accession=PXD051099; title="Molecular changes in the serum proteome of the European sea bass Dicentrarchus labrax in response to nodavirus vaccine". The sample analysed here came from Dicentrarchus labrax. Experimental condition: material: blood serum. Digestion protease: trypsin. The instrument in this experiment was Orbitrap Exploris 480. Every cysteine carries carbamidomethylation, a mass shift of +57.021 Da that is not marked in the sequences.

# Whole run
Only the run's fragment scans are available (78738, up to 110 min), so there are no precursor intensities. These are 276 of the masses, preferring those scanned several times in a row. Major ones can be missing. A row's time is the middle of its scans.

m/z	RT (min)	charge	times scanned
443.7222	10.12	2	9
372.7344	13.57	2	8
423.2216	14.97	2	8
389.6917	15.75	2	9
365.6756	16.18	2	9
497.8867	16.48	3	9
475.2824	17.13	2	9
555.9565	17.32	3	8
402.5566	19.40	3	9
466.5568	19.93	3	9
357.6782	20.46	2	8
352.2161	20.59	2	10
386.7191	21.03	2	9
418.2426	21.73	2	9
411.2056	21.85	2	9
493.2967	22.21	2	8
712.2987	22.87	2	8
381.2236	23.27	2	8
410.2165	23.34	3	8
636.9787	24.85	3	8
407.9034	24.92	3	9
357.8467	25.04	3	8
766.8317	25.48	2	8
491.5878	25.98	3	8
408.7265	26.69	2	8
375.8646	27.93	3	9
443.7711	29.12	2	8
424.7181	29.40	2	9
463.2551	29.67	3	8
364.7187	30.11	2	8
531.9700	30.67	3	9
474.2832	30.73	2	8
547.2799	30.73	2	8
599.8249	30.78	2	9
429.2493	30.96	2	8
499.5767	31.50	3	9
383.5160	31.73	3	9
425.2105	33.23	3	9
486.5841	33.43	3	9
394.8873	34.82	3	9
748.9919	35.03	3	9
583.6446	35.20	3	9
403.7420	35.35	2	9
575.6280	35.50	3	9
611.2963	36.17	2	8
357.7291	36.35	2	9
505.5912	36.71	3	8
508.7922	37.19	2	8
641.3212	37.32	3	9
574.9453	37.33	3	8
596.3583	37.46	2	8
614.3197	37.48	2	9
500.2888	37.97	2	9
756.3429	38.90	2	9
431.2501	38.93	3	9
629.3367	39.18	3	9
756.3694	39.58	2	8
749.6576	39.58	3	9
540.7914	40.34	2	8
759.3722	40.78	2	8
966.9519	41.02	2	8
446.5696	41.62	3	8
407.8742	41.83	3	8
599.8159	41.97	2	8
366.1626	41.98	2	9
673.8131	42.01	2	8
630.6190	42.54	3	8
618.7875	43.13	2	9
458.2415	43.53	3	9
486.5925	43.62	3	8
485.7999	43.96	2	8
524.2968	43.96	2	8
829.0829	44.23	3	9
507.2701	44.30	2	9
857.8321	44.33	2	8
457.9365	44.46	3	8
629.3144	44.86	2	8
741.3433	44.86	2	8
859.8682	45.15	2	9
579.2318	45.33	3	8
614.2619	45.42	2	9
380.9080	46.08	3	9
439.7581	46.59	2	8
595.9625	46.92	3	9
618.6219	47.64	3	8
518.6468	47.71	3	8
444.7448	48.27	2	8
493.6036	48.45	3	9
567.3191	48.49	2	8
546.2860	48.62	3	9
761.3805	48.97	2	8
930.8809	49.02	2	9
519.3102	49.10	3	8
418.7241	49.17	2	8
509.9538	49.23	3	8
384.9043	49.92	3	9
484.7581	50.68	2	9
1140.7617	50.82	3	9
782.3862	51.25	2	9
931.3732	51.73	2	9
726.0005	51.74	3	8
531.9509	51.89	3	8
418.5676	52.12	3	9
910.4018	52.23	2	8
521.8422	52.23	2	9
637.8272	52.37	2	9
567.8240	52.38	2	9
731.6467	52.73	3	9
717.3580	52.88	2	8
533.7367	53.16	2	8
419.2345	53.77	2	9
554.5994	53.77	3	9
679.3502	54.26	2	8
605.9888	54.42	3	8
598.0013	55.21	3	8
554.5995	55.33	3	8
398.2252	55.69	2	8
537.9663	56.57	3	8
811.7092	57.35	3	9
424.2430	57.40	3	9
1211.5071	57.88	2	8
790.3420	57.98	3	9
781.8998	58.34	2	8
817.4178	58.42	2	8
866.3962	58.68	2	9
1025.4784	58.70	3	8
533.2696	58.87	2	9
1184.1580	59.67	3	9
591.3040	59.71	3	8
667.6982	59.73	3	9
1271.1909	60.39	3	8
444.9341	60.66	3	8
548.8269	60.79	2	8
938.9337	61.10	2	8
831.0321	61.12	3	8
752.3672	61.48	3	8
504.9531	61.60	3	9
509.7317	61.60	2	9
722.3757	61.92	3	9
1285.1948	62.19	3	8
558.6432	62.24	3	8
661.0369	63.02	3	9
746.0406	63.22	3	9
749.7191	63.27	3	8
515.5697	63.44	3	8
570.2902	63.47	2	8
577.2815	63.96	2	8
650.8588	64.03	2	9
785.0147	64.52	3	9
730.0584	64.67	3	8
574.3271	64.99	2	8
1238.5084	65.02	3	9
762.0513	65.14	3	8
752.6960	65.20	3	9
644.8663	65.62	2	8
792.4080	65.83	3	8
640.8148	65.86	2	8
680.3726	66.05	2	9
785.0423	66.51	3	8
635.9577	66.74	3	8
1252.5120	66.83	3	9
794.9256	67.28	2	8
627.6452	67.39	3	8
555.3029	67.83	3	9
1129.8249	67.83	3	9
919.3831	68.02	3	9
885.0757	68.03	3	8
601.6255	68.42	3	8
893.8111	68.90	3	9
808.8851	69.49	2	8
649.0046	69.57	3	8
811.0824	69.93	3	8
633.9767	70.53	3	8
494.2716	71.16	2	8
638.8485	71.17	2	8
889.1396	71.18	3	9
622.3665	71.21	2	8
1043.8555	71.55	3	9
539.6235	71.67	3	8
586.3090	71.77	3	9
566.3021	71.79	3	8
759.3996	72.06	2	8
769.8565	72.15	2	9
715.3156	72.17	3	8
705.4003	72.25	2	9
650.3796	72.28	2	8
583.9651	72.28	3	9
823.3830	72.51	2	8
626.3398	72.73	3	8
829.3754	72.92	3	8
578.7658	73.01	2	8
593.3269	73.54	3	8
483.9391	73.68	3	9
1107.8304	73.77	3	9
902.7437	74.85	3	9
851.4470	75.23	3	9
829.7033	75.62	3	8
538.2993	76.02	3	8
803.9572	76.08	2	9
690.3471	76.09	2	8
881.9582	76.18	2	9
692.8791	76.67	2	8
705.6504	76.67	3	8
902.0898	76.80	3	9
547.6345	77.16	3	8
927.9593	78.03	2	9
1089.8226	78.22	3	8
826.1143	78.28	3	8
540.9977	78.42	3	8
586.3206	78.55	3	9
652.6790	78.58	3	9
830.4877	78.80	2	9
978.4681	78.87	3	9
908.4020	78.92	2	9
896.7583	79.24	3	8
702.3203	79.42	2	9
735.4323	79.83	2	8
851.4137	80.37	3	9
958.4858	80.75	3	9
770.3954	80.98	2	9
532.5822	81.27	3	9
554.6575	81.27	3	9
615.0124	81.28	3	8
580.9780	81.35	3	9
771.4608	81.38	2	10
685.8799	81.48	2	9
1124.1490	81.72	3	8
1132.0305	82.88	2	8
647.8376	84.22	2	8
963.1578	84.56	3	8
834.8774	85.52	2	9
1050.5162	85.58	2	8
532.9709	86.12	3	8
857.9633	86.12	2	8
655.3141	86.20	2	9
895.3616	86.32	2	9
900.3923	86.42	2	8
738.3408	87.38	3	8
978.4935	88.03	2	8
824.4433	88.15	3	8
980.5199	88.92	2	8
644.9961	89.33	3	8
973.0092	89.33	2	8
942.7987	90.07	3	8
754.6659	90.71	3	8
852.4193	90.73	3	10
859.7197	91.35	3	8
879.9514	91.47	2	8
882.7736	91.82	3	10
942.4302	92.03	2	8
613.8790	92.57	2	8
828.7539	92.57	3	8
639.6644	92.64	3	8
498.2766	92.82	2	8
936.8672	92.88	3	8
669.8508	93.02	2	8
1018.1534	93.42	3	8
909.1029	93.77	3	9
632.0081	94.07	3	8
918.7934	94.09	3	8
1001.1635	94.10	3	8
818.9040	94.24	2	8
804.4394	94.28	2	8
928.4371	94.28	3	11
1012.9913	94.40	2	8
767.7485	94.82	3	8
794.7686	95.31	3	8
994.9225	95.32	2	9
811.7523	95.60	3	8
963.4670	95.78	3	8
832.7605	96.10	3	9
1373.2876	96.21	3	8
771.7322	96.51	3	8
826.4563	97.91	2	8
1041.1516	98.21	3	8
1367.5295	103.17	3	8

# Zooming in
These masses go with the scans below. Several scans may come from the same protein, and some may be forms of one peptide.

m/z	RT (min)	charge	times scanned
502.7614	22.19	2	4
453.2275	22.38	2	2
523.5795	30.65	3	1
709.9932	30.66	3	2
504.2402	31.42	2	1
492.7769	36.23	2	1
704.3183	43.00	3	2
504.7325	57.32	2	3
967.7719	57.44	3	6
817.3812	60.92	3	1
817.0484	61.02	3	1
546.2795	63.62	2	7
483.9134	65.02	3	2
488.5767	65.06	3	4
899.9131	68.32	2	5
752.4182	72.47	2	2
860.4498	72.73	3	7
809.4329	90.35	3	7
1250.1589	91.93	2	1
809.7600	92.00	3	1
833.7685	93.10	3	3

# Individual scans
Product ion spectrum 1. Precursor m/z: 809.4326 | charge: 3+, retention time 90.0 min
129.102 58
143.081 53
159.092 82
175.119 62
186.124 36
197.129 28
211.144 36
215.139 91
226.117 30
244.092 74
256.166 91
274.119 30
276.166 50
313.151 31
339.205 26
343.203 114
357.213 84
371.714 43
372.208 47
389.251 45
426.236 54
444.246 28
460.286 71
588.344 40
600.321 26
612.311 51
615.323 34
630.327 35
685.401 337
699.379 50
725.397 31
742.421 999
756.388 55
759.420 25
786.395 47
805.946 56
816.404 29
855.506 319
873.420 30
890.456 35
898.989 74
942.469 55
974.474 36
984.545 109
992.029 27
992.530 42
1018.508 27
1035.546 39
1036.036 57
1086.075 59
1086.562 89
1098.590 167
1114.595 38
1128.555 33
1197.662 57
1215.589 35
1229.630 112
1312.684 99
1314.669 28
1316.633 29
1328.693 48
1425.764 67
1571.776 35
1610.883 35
ID: AAITSWWGKIDVNEIGPQALTR (prob. 99%)
From: Ba1 globin, like (hbba1, A0A8C4DPK7)
Fragment ions: 175.119 y1; 276.166 y2; 389.251 y3; 460.286 y4; 588.344 y5; 685.401 y6; 343.203 y6^2+; 742.421 y7; 371.714 y7^2+; 855.506 y8; 984.545 y9; 1098.590 y10; 1197.662 y11; 1312.684 y12; 1425.764 y13; 1610.883 y15; 805.946 y15^2+; 898.989 y16^2+; 992.029 y17^2+; 1035.546 y18^2+; 1086.075 y19^2+; 143.081 b2; 256.166 b3; 357.213 b4; 444.246 b5; 630.327 b6; 816.404 b7; 873.420 b8; 1114.595 b10; 1229.630 b11; 615.323 b11^2+; 1328.693 b12; 1571.776 b14; 786.395 b14^2+; 186.124 y3-H2O^2+; 725.397 y7-NH3; 339.205 b4-H2O; 426.236 b5-H2O; 612.311 b6-H2O; 197.129 int(IT-H2O); 215.139 int(IT); 226.117 int(PQ); 244.092 int(NE); 274.119 int(SW); 159.092 immonium W; 992.530 y17^2+ 13C

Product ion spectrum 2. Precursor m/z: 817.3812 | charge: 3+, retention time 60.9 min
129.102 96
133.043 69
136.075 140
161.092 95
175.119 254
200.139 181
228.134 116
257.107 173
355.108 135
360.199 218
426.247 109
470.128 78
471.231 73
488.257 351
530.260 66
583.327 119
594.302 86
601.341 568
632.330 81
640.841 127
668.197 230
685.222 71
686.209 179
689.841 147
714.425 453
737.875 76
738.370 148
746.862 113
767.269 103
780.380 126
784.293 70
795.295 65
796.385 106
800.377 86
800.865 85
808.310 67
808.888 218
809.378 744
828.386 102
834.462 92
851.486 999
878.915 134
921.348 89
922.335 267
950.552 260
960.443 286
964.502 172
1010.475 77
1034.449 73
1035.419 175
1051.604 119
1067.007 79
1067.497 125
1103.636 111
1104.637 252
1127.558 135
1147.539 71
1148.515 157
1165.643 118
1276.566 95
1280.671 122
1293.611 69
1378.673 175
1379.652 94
ID: TSQNVYTYGGNHYLAWYQQR picked at isotope +1 (prob. 98%)
From: Ig-like domain-containing protein (A0A8C4NPD6)
Fragment ions: 175.119 y1; 594.302 y4; 780.380 y5; 964.502 y7; 1127.558 y8; 1378.673 y10; 689.841 y10^2+; 746.862 y12^2+; 828.386 y13^2+; 878.915 y14^2+; 960.443 y15^2+; 1067.007 y17^2+; 530.260 b5; 161.092 a2; 136.075 immonium Y

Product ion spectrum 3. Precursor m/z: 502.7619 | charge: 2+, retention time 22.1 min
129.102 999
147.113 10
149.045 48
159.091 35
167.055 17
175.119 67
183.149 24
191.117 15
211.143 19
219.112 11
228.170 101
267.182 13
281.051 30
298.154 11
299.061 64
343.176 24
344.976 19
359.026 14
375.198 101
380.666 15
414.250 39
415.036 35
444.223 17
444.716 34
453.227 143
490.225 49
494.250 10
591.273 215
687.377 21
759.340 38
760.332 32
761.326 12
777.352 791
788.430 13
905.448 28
ID: VKWTDAER (prob. 99%)
From: Ba1 globin, like (hbba1, A0A8C4DPK7)
Fragment ions: 175.119 y1; 375.198 y3; 490.225 y4; 591.273 y5; 777.352 y6; 905.448 y7; 453.227 y7^2+; 228.170 b2; 414.250 b3; 759.340 y6-H2O; 760.332 y6-NH3; 380.666 y6-NH3^2+; 444.223 y7-H2O^2+; 444.716 y7-NH3^2+; 211.143 b2-NH3; 494.250 parent-NH3^2+; 159.091 immonium W

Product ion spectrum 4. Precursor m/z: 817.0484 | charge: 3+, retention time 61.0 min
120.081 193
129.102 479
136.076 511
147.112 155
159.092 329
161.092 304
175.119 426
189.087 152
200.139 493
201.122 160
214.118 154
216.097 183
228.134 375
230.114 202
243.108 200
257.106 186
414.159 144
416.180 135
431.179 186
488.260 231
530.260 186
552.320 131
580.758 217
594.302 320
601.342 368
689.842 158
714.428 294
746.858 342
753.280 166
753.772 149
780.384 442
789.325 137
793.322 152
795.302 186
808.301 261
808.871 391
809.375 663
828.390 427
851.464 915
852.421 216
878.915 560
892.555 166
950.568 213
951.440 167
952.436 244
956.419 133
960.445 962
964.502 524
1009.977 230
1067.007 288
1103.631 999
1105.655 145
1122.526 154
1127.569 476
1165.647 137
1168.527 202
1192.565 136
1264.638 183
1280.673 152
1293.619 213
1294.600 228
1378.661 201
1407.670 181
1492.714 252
ID: TSQNVYTYGGNHYLAWYQQR (prob. 99%)
From: Ig-like domain-containing protein (A0A8C4NPD6)
Fragment ions: 175.119 y1; 594.302 y4; 780.384 y5; 964.502 y7; 1127.569 y8; 1264.638 y9; 1378.661 y10; 689.842 y10^2+; 1492.714 y12; 746.858 y12^2+; 828.390 y13^2+; 878.915 y14^2+; 960.445 y15^2+; 1009.977 y16^2+; 1067.007 y17^2+; 189.087 b2; 530.260 b5; 951.440 y15-H2O^2+; 1122.526 y18-NH3^2+; 414.159 b4-NH3; 161.092 a2; 214.118 int(NV); 216.097 int(SQ); 243.108 int(QN); 136.076 immonium Y; 159.092 immonium W

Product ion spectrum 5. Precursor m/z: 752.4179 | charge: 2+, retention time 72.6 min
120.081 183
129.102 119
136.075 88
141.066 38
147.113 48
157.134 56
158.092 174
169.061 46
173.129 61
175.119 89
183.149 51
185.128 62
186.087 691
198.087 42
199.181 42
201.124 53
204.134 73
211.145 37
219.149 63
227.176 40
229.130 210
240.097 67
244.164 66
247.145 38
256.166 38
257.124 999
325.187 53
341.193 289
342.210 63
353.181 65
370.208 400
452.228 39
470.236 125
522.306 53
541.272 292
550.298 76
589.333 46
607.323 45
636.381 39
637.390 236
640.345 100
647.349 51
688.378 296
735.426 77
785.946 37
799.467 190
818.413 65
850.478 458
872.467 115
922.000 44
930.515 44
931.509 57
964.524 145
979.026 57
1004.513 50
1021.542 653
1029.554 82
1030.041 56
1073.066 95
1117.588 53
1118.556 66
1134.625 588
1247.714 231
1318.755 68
ID: NAAILGNPLVAEHGK (prob. 99%)
From: a variant or close relative of Ba1 globin, like (hbba1, A0A8C4DPK7)
Fragment ions: 147.113 y1; 204.134 y2; 341.193 y3; 470.236 y4; 541.272 y5; 640.345 y6; 850.478 y8; 964.524 y9; 1021.542 y10; 1134.625 y11; 1247.714 y12; 1318.755 y13; 186.087 b2; 257.124 b3; 370.208 b4; 129.102 y1-H2O; 452.228 y4-H2O; 1004.513 y10-NH3; 169.061 b2-NH3; 240.097 b3-NH3; 353.181 b4-NH3; 522.306 b6-H2O; 158.092 a2; 229.130 a3; 342.210 a4; 157.134 int(AI-CO); 183.149 int(PL-CO); 185.128 int(AI); 199.181 int(IL-CO); 211.145 int(PL); 227.176 int(IL); 256.166 int(AAI); 325.187 int(NPL); 647.349 int(PLVAEH)

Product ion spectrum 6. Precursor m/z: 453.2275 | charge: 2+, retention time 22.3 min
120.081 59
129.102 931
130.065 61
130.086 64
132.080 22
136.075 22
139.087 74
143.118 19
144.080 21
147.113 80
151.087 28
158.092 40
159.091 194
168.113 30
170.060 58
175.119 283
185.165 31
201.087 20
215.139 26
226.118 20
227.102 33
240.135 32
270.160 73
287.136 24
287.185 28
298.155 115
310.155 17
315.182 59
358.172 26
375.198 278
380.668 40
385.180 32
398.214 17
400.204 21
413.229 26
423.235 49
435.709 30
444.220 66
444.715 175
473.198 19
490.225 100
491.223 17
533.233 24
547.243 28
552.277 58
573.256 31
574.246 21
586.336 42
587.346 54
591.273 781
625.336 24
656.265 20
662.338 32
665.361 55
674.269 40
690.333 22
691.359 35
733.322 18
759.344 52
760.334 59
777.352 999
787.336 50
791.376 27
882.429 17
Against scan 3, this peptide measures about 99.07 Da lighter. Recurring here: scan 3's y1, y3, y4, y5 and y6. Shifted by that mass: scan 3's b3 to 315.182 (b2 here).
ID: KWTDAER (prob. 99%)
From: Ba1 globin, like (hbba1, A0A8C4DPK7)
Fragment ions: 175.119 y1; 375.198 y3; 490.225 y4; 591.273 y5; 777.352 y6; 315.182 b2; 158.092 y1-NH3; 287.136 y2-NH3; 358.172 y3-NH3; 473.198 y4-NH3; 574.246 y5-NH3; 759.344 y6-H2O; 380.668 y6-NH3^2+; 298.155 b2-NH3; 398.214 b3-H2O; 287.185 a2; 444.220 parent-H2O^2+; 444.715 parent-NH3^2+; 201.087 int(AE); 159.091 immonium W

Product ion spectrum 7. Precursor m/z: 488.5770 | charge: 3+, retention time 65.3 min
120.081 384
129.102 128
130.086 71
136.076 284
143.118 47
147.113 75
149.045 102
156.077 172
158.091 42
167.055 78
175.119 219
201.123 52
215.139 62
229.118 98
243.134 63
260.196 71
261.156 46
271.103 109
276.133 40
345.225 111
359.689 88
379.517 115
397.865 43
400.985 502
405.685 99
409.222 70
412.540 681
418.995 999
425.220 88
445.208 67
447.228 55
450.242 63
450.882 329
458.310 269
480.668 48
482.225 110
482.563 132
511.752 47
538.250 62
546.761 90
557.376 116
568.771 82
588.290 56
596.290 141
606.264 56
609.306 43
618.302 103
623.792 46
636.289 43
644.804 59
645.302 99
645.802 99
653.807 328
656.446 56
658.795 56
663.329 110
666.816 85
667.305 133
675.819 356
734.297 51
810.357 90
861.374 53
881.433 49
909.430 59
ID: IDVNEIGPQALTR plus a calcium ion in place of two protons (+37.947 Da), site not determined (prob. 35%)
From: Ba1 globin, like (hbba1, A0A8C4DPK7), if the peptide is right
Fragment ions: 175.119 y1; 511.752 y9^2+; 568.771 y10^2+; 379.517 y10^3+; 618.302 y11^2+; 412.540 y11^3+; 675.819 y12^2+; 450.882 y12^3+; 229.118 b2; 158.091 y1-NH3; 609.306 y11-H2O^2+; 666.816 y12-H2O^2+; 667.305 y12-NH3^2+; 201.123 a2

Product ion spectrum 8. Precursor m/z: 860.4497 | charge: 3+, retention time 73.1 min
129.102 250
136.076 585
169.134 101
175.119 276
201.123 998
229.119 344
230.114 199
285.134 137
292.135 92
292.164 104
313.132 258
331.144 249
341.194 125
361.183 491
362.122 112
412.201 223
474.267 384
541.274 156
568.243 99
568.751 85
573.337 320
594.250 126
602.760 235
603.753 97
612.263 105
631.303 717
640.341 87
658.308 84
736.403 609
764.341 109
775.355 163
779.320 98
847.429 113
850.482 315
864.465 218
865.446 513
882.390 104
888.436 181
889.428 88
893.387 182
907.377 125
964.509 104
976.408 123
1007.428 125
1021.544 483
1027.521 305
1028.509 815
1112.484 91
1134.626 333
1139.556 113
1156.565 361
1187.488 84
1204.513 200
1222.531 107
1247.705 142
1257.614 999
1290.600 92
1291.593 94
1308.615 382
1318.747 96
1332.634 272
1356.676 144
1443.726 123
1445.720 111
Compared with scan 5, the neutral mass is about 1075.51 Da heavier. Recurring here: scan 5's y3, y5, y6, y8, y10, y11, y12 and y13. Moved by the same mass: scan 5's b3 to 1332.634 (b13 here), b4 to 1445.720 (b14 here).
ID: HFATFGNLSTNAAILGNPLVAEHGK (prob. 99%)
From: a variant or close relative of Ba1 globin, like (hbba1, A0A8C4DPK7)
Fragment ions: 341.194 y3; 541.274 y5; 640.341 y6; 850.482 y8; 1021.544 y10; 1134.626 y11; 1247.705 y12; 1318.747 y13; 285.134 b2; 775.355 b7; 888.436 b8; 631.303 b12^2+; 1332.634 b13; 1445.720 b14; 865.446 b17^2+; 129.102 y1-H2O; 736.403 y7-NH3; 658.308 b13-NH3^2+

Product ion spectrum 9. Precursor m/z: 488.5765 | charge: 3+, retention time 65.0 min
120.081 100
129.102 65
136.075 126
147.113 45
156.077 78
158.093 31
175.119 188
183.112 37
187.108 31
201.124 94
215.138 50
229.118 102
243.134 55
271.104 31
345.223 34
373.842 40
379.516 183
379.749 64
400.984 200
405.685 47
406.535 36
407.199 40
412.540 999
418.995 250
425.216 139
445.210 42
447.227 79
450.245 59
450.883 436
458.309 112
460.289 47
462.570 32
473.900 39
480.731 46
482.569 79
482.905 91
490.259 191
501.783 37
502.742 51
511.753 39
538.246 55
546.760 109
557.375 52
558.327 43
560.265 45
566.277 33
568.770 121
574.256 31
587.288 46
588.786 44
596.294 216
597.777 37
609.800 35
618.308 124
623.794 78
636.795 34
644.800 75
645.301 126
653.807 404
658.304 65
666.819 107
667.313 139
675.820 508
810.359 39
ID: IDVNEIGPQALTR with a calcium ion in place of two protons (+37.947 Da); the site is not settled (prob. 90%)
From: Ba1 globin, like (hbba1, A0A8C4DPK7)
Fragment ions: 175.119 y1; 460.289 y4; 511.753 y9^2+; 568.770 y10^2+; 379.516 y10^3+; 618.308 y11^2+; 412.540 y11^3+; 675.820 y12^2+; 450.883 y12^3+; 229.118 b2; 158.093 y1-NH3; 502.742 y9-H2O^2+; 560.265 y10-NH3^2+; 609.800 y11-NH3^2+; 666.819 y12-H2O^2+; 667.313 y12-NH3^2+; 201.124 a2; 482.569 parent-H2O^3+; 482.905 parent-NH3^3+

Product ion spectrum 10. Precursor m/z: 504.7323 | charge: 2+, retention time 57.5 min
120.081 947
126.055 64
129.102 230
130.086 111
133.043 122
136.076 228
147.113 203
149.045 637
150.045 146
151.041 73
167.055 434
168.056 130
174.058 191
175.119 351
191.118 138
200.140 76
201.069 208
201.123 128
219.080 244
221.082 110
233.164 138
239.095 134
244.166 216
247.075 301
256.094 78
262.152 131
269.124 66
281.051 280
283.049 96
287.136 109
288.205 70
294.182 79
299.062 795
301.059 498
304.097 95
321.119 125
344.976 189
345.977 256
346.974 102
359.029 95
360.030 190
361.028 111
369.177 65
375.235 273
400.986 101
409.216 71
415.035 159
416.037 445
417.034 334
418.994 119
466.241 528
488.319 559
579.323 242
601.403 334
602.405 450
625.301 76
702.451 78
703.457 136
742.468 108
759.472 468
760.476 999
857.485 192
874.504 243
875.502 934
ID: [-17.0265]-QASCLGFSR (prob. 90%)
From: Apolipoprotein M (LOC127358085, A0A8P4G5L4)
Fragment ions: 175.119 y1; 262.152 y2; 409.216 y3; 466.241 y4; 579.323 y5; 120.081 immonium F; 133.043 immonium C(cam)
Looks chimeric with: MDGTILSIR, charge 2, m/z 503.27; its peaks: 247.075 b2; 288.205 y2; 304.097 b3; 375.235 y3; 488.319 y4; 601.403 y5; 702.451 y6; 759.472 y7; 874.504 y8

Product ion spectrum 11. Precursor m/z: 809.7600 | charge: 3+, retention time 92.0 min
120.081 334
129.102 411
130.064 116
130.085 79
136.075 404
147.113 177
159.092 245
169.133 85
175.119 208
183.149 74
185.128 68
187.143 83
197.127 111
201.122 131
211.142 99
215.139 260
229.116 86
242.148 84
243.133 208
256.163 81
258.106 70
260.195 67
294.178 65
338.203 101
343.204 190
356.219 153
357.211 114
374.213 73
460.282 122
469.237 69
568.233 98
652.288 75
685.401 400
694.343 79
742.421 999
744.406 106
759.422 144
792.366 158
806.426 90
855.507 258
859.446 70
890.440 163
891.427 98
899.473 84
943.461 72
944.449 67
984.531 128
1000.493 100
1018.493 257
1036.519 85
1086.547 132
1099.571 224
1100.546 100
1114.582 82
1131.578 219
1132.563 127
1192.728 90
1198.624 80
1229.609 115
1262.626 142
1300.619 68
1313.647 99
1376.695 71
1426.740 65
Against scan 1, the neutral mass is about 0.98 Da heavier. Recurring here: that scan's b11, y1, y4, y6, y6^2+, y7, y8 and y9. Moved by the same mass, divided by the ion's charge: scan 1's y10 to 1099.571, y11 to 1198.624, y12 to 1313.647, y13 to 1426.740, y15^2+ to 806.426.
ID: AAITSWWGKIDVN[+0.9840]EIGPQALTR (prob. 99%)
From: Ba1 globin, like (hbba1, A0A8C4DPK7)
Fragment ions: 175.119 y1; 460.282 y4; 685.401 y6; 343.204 y6^2+; 742.421 y7; 855.507 y8; 984.531 y9; 1099.571 y10; 1198.624 y11; 1313.647 y12; 1426.740 y13; 806.426 y15^2+; 899.473 y16^2+; 1086.547 y19^2+; 256.163 b3; 357.211 b4; 1114.582 b10; 1229.609 b11; 159.092 immonium W

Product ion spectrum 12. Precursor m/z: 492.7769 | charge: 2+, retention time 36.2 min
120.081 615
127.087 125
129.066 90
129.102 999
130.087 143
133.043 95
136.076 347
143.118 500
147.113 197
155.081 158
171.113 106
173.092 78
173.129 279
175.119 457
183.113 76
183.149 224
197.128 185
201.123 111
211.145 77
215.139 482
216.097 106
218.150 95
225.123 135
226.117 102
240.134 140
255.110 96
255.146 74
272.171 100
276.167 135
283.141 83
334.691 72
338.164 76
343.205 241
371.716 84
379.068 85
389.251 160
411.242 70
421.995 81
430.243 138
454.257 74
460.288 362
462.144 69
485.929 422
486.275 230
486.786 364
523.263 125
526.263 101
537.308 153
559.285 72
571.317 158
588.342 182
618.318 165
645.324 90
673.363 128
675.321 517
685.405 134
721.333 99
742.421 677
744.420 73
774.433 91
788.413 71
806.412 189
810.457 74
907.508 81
Relative to scan 1, this peptide measures about 1441.74 Da lighter. The peaks in common include that scan's y2, y3, y4, y5, y6, y6^2+, y7 and y7^2+.
ID: EIGPQALTR (prob. 99%)
From: Ba1 globin, like (hbba1, A0A8C4DPK7)
Fragment ions: 175.119 y1; 276.167 y2; 389.251 y3; 460.288 y4; 588.342 y5; 685.405 y6; 343.205 y6^2+; 742.421 y7; 371.716 y7^2+; 571.317 y5-NH3; 334.691 y6-NH3^2+; 225.123 b2-H2O; 215.139 a2; 283.141 int(GPQ)

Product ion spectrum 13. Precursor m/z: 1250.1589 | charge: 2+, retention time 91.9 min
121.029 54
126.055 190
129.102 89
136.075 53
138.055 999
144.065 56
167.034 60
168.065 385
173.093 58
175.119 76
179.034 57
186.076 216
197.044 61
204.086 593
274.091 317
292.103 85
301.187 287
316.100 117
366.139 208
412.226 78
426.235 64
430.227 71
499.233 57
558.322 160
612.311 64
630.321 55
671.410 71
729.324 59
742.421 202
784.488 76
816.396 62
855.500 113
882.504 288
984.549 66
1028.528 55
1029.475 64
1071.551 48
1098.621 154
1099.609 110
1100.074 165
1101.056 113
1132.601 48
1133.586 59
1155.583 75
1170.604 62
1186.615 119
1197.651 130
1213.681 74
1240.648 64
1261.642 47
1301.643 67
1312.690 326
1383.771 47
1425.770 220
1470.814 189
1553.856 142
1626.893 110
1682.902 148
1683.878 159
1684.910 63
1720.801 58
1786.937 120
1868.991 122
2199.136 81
ID: AAITSWWEKIDVNEIGPQALTR picked at isotope +1 (prob. 99%)
From: a variant or close relative of Ba1 globin, like (hbba1, A0A8C4DPK7)
Fragment ions: 175.119 y1; 742.421 y7; 855.500 y8; 984.549 y9; 1197.651 y11; 1312.690 y12; 1425.770 y13; 1553.856 y14; 1682.902 y15; 1868.991 y16; 1071.551 y18^2+; 630.321 b6; 816.396 b7; 1186.615 b10; 1301.643 b11; 426.235 b5-H2O; 612.311 b6-H2O; 1240.648 parent-H2O^2+

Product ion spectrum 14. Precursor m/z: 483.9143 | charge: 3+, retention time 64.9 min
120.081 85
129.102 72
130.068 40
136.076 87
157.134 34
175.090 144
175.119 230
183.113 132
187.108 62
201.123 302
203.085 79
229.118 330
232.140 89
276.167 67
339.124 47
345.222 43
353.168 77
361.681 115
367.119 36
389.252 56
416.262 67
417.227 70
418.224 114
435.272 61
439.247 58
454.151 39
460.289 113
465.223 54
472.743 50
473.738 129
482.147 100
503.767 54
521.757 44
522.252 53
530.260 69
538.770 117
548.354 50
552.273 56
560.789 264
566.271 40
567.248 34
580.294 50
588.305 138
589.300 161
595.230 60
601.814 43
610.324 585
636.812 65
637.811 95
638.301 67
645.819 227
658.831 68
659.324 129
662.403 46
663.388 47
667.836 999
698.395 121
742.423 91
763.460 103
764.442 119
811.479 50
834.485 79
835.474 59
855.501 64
Relative to scan 9, the neutral mass is about 13.99 Da lighter. The peaks in common include scan 9's b2, y1 and y4.
ID: IDVNEIGPQALTR, carrying an aluminium ion in place of three protons (+23.958 Da) at an undetermined site (prob. 90%)
From: Ba1 globin, like (hbba1, A0A8C4DPK7)
Fragment ions: 175.119 y1; 276.167 y2; 389.252 y3; 460.289 y4; 742.423 y7; 855.501 y8; 229.118 b2; 595.230 b5; 201.123 a2

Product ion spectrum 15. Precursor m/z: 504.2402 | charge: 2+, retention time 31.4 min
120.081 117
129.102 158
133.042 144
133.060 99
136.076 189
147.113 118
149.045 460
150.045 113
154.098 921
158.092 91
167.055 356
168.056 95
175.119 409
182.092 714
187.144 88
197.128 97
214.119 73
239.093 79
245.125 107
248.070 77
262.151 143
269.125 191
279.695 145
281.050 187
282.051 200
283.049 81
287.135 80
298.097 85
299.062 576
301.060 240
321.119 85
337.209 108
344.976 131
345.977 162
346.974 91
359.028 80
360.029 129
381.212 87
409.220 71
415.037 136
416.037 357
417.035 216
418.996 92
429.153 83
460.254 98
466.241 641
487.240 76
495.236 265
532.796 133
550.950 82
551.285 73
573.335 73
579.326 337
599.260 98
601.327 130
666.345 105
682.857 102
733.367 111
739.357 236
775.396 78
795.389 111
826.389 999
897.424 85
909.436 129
ID: no confident match

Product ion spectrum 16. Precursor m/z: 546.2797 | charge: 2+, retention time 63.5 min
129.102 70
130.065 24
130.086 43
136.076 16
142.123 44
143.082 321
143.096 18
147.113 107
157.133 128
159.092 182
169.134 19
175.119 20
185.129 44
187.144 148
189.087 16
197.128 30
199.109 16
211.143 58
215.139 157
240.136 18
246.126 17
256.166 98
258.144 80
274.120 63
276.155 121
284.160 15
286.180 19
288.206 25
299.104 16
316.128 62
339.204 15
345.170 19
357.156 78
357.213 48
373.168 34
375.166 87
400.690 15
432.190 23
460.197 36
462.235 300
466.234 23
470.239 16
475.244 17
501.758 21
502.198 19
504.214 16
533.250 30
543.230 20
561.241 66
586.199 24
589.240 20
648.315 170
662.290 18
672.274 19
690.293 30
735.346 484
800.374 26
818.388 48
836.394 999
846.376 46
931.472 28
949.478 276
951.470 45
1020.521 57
ID: AAITSWWEK (prob. 99%)
From: a variant or close relative of Ba1 globin, like (hbba1, A0A8C4DPK7)
Fragment ions: 147.113 y1; 276.155 y2; 462.235 y3; 648.315 y4; 735.346 y5; 836.394 y6; 949.478 y7; 475.244 y7^2+; 1020.521 y8; 143.082 b2; 256.166 b3; 357.213 b4; 129.102 y1-H2O; 130.086 y1-NH3; 258.144 y2-H2O; 818.388 y6-H2O; 931.472 y7-H2O; 466.234 y7-H2O^2+; 501.758 y8-H2O^2+; 339.204 b4-H2O; 157.133 int(AI-CO); 185.129 int(AI); 187.144 int(IT-CO); 189.087 int(TS); 197.128 int(IT-H2O); 215.139 int(IT); 246.126 int(SW-CO); 274.120 int(SW); 316.128 int(WE); 345.170 int(WW-CO); 357.156 int(TSW-H2O); 373.168 int(WW); 375.166 int(TSW); 460.197 int(SWW); 589.240 int(SWWE); 159.092 immonium W

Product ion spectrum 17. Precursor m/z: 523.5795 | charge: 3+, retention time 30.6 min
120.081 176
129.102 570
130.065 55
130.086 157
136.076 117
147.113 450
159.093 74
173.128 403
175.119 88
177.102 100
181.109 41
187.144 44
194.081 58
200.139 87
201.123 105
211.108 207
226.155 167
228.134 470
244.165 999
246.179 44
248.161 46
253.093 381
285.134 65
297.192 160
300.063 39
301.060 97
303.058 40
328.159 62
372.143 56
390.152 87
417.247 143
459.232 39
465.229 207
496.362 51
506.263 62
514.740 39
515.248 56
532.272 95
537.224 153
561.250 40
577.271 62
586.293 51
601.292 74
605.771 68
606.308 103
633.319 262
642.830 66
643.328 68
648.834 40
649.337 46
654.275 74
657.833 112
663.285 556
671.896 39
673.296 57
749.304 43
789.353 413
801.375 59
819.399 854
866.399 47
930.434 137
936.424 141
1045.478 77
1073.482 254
ID: GFSREPDFHHDPK (prob. 99%)
From: Apolipoprotein M (LOC127358085, A0A8P4G5L4)
Fragment ions: 147.113 y1; 244.165 y2; 633.319 y5; 561.250 y9^2+; 577.271 b5; 789.353 b7; 936.424 b8; 1073.482 b9; 605.771 b10^2+; 663.285 b11^2+; 129.102 y1-H2O; 130.086 y1-NH3; 226.155 y2-H2O; 654.275 b11-H2O^2+; 177.102 a2; 1045.478 a9; 390.152 int(HHD); 537.224 int(DFHH); 749.304 int(PDFHHD); 120.081 immonium F

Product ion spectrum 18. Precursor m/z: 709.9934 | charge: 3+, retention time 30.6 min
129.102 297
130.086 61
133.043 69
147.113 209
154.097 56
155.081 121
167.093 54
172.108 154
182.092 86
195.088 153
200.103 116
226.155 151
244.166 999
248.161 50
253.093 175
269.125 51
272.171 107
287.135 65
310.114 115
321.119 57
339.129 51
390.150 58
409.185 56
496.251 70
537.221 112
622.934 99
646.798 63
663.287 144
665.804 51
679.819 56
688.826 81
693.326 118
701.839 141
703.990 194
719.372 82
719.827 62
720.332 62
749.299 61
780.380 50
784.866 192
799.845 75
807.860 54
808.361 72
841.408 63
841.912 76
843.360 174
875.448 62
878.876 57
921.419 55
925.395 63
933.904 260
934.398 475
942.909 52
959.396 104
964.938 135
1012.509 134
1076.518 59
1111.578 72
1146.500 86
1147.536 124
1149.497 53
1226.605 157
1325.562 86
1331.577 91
Against scan 17, the neutral mass is about 559.24 Da heavier. Shared peaks include that scan's y1 and y2. Moved by the same mass, divided by the ion's charge: scan 17's b11^2+ to 942.909 (b16^2+ here).
ID: QASCLGFSREPDFHHDPK (prob. 90%)
From: Apolipoprotein M (LOC127358085, A0A8P4G5L4)
Fragment ions: 147.113 y1; 244.166 y2; 496.251 y4; 780.380 y6; 784.866 y13^2+; 841.408 y14^2+; 921.419 y15^2+; 964.938 y16^2+; 200.103 b2; 287.135 b3; 942.909 b16^2+; 129.102 y1-H2O; 130.086 y1-NH3; 226.155 y2-H2O; 182.092 b2-H2O; 269.125 b3-H2O; 1331.577 b12-NH3; 807.860 b14-H2O^2+; 933.904 b16-H2O^2+; 934.398 b16-NH3^2+; 172.108 a2; 703.990 parent-H2O^3+; 253.093 int(HD); 390.150 int(HHD); 537.221 int(DFHH); 749.299 int(PDFHHD); 133.043 immonium C(cam); 808.361 b14-H2O^2+ 13C; 841.912 y14^2+ 13C

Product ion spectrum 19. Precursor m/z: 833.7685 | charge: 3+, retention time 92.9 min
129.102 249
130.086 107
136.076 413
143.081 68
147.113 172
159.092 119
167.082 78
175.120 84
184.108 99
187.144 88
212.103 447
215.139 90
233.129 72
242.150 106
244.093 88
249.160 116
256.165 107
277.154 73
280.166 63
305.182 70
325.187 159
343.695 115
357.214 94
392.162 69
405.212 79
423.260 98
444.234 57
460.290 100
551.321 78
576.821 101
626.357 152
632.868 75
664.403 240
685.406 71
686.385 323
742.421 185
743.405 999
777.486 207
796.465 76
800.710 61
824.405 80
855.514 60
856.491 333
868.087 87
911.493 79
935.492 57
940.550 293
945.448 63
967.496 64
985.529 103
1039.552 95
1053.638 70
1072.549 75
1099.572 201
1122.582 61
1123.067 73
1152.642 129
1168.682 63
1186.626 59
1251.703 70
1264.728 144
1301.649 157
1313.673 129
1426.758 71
Compared with scan 16, the neutral mass is about 1407.74 Da heavier. Recurring here: that scan's b2, b3 and b4.
ID: AAITSWWEKIDVNEIGPQ[+0.9840]ALTR (prob. 95%)
From: a variant or close relative of Ba1 globin, like (hbba1, A0A8C4DPK7)
Fragment ions: 175.120 y1; 460.290 y4; 686.385 y6; 343.695 y6^2+; 743.405 y7; 856.491 y8; 985.529 y9; 1099.572 y10; 1313.673 y12; 1426.758 y13; 935.492 y16^2+; 1122.582 y19^2+; 143.081 b2; 256.165 b3; 357.214 b4; 945.448 b8; 1186.626 b10; 1301.649 b11; 159.092 immonium W

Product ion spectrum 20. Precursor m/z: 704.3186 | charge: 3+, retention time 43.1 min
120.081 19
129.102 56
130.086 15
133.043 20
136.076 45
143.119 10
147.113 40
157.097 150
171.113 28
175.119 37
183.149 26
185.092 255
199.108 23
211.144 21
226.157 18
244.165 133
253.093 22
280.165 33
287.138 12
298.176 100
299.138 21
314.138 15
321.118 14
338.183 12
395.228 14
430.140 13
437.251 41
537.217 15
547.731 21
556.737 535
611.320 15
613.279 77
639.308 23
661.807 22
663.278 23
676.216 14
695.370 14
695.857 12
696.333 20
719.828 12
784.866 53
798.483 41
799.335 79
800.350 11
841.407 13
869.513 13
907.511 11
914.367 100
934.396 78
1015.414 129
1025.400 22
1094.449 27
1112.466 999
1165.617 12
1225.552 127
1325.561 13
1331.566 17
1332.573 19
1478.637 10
Against scan 18, this peptide measures about 17.02 Da lighter. Recurring here: that scan's y1, y2, y13^2+ and y14^2+. Shifted by that mass, divided by the ion's charge: scan 18's b16^2+ to 934.396.
ID: [-17.0265]-QASCLGFSREPDFHHDPK (prob. 90%)
From: Apolipoprotein M (LOC127358085, A0A8P4G5L4)
Fragment ions: 147.113 y1; 244.165 y2; 639.308 y10^2+; 784.866 y13^2+; 841.407 y14^2+; 430.140 b4; 1331.566 b12; 1478.637 b13; 934.396 b16^2+; 129.102 y1-H2O; 130.086 y1-NH3; 226.157 y2-H2O; 120.081 immonium F; 133.043 immonium C(cam); 1332.573 b12 13C

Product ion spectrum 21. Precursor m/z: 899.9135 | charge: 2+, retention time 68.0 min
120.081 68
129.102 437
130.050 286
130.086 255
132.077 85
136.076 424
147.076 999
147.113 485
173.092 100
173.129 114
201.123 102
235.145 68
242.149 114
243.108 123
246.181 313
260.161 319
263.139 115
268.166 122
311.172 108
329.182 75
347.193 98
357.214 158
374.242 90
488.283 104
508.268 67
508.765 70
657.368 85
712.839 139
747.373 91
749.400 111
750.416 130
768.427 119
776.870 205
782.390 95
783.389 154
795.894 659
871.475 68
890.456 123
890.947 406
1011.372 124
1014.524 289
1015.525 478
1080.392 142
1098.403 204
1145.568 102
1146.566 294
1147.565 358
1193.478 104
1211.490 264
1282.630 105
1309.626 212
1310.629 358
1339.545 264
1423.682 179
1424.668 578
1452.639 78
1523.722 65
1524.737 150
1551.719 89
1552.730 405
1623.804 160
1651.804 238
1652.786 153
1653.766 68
ID: KDFCSEDESLQISLQ (prob. 99%)
From: Apolipoprotein M (LOC127358085, A0A8P4G5L4)
Fragment ions: 147.076 y1; 260.161 y2; 347.193 y3; 1011.372 b8; 1098.403 b9; 1211.490 b10; 1339.545 b11; 1452.639 b12; 130.050 y1-NH3; 242.149 y2-H2O; 329.182 y3-H2O; 1080.392 b9-H2O; 1193.478 b10-H2O; 120.081 immonium F

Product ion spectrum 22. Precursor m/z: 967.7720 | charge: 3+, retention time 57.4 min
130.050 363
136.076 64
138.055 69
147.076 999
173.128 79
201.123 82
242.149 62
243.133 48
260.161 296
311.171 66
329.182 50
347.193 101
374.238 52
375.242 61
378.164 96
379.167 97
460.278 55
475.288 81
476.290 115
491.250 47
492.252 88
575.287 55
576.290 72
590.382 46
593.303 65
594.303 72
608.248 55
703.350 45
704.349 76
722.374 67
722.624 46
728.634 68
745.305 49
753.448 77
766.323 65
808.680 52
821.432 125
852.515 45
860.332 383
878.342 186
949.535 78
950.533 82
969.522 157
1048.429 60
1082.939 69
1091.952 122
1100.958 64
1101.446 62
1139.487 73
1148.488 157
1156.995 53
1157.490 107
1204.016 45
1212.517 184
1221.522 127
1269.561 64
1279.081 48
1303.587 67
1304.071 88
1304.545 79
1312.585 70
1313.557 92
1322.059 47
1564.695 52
Relative to scan 21, this peptide measures about 1102.48 Da heavier. Shared peaks include that scan's y1, y2 and y3.
ID: EPDFHHDPKKDFCSEDESLQISLQ (prob. 90%)
From: Apolipoprotein M (LOC127358085, A0A8P4G5L4)
Fragment ions: 147.076 y1; 260.161 y2; 347.193 y3; 460.278 y4; 878.342 b7; 1100.958 b18^2+; 1157.490 b19^2+; 1221.522 b20^2+; 130.050 y1-NH3; 242.149 y2-H2O; 243.133 y2-NH3; 329.182 y3-H2O; 608.248 b5-H2O; 745.305 b6-H2O; 860.332 b7-H2O; 1048.429 b17-H2O^2+; 1091.952 b18-H2O^2+; 1148.488 b19-H2O^2+; 1212.517 b20-H2O^2+; 173.128 int(SL-CO); 201.123 int(SL)

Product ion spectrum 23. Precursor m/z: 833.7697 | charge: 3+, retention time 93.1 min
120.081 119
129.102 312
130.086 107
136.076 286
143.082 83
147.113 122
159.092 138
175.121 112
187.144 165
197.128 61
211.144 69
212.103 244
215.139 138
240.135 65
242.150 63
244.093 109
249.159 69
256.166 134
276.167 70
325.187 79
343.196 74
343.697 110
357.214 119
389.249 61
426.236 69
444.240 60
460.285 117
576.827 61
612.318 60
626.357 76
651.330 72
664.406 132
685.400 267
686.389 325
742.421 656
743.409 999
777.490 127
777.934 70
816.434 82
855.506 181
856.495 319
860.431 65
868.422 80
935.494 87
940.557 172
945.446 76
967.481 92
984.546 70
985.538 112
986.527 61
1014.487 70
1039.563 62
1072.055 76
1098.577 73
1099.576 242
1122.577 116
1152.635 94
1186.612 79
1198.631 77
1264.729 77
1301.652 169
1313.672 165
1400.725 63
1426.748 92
The same precursor as scan 19 and at about the same time. A modification may sit on another residue here, which would move the fragments between the two sites. The peaks in common include that scan's b11, y1, y4, y10, y12, y13, y16^2+ and y19^2+.
ID: AAITSWWEKIDVN[+0.9840]EIGPQALTR (prob. 75%); else AAITSWWEKIDVNEIGPQ[+0.9840]ALTR (prob. 20%)
From: a variant or close relative of Ba1 globin, like (hbba1, A0A8C4DPK7)
Fragment ions (best match): 175.121 y1; 276.167 y2; 389.249 y3; 460.285 y4; 685.400 y6; 742.421 y7; 855.506 y8; 984.546 y9; 1099.576 y10; 1198.631 y11; 1313.672 y12; 1426.748 y13; 777.934 y14^2+; 935.494 y16^2+; 1072.055 y18^2+; 1122.577 y19^2+; 143.082 b2; 256.166 b3; 357.214 b4; 444.240 b5; 945.446 b8; 1186.612 b10; 1301.652 b11; 651.330 b11^2+; 1400.725 b12; 426.236 b5-H2O; 612.318 b6-H2O; 187.144 int(IT-CO); 197.128 int(IT-H2O); 215.139 int(IT); 159.092 immonium W

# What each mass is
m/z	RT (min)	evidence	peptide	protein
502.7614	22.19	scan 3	VKWTDAER	hbba1
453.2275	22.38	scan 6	KWTDAER	hbba1
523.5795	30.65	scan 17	GFSREPDFHHDPK	Apolipoprotein M (A0A8P4G5L4)
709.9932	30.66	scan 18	QASCLGFSREPDFHHDPK	Apolipoprotein M (A0A8P4G5L4)
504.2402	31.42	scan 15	unassigned	-
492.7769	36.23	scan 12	EIGPQALTR	hbba1
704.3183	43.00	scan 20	[-17.0265]-QASCLGFSREPDFHHDPK	Apolipoprotein M (A0A8P4G5L4)
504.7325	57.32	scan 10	[-17.0265]-QASCLGFSR	Apolipoprotein M (A0A8P4G5L4)
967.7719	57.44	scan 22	EPDFHHDPKKDFCSEDESLQISLQ	Apolipoprotein M (A0A8P4G5L4)
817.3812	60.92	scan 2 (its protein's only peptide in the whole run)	TSQNVYTYGGNHYLAWYQQR picked at isotope +1	Ig-like domain-containing protein (A0A8C4NPD6) (rests on one peptide)
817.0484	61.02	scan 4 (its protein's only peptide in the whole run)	TSQNVYTYGGNHYLAWYQQR	Ig-like domain-containing protein (A0A8C4NPD6) (rests on one peptide)
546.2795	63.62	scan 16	AAITSWWEK	a variant or close relative of hbba1
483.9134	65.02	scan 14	IDVNEIGPQALTR, carrying an aluminium ion in place of three protons (+23.958 Da) at an undetermined site	hbba1
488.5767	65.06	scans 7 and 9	IDVNEIGPQALTR + a calcium ion in place of two protons (+37.947 Da) (site open)	hbba1
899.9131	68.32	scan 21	KDFCSEDESLQISLQ	Apolipoprotein M (A0A8P4G5L4)
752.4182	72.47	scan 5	NAAILGNPLVAEHGK	a variant or close relative of hbba1
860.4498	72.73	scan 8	HFATFGNLSTNAAILGNPLVAEHGK	a variant or close relative of hbba1
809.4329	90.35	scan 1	AAITSWWGKIDVNEIGPQALTR	hbba1
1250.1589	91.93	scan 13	AAITSWWEKIDVNEIGPQALTR picked at isotope +1	a variant or close relative of hbba1
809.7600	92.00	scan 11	AAITSWWGKIDVN[+0.9840]EIGPQALTR	hbba1
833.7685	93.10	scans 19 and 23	AAITSWWEKIDVNEIGPQ[+0.9840]ALTR	a variant or close relative of hbba1

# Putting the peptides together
- Scans 1, 3, 5, 6, 8, 9, 11, 12, 13, 14, 16, 19 and 23: 9 peptides of Ba1 globin, like (hbba1, A0A8C4DPK7) or of its close relatives. Scan 7 may belong here too.
- Scans 10, 17, 18, 20, 21 and 22: 5 peptides of Apolipoprotein M (LOC127358085, A0A8P4G5L4). These scans cover residues 182-214 of its 214 residues.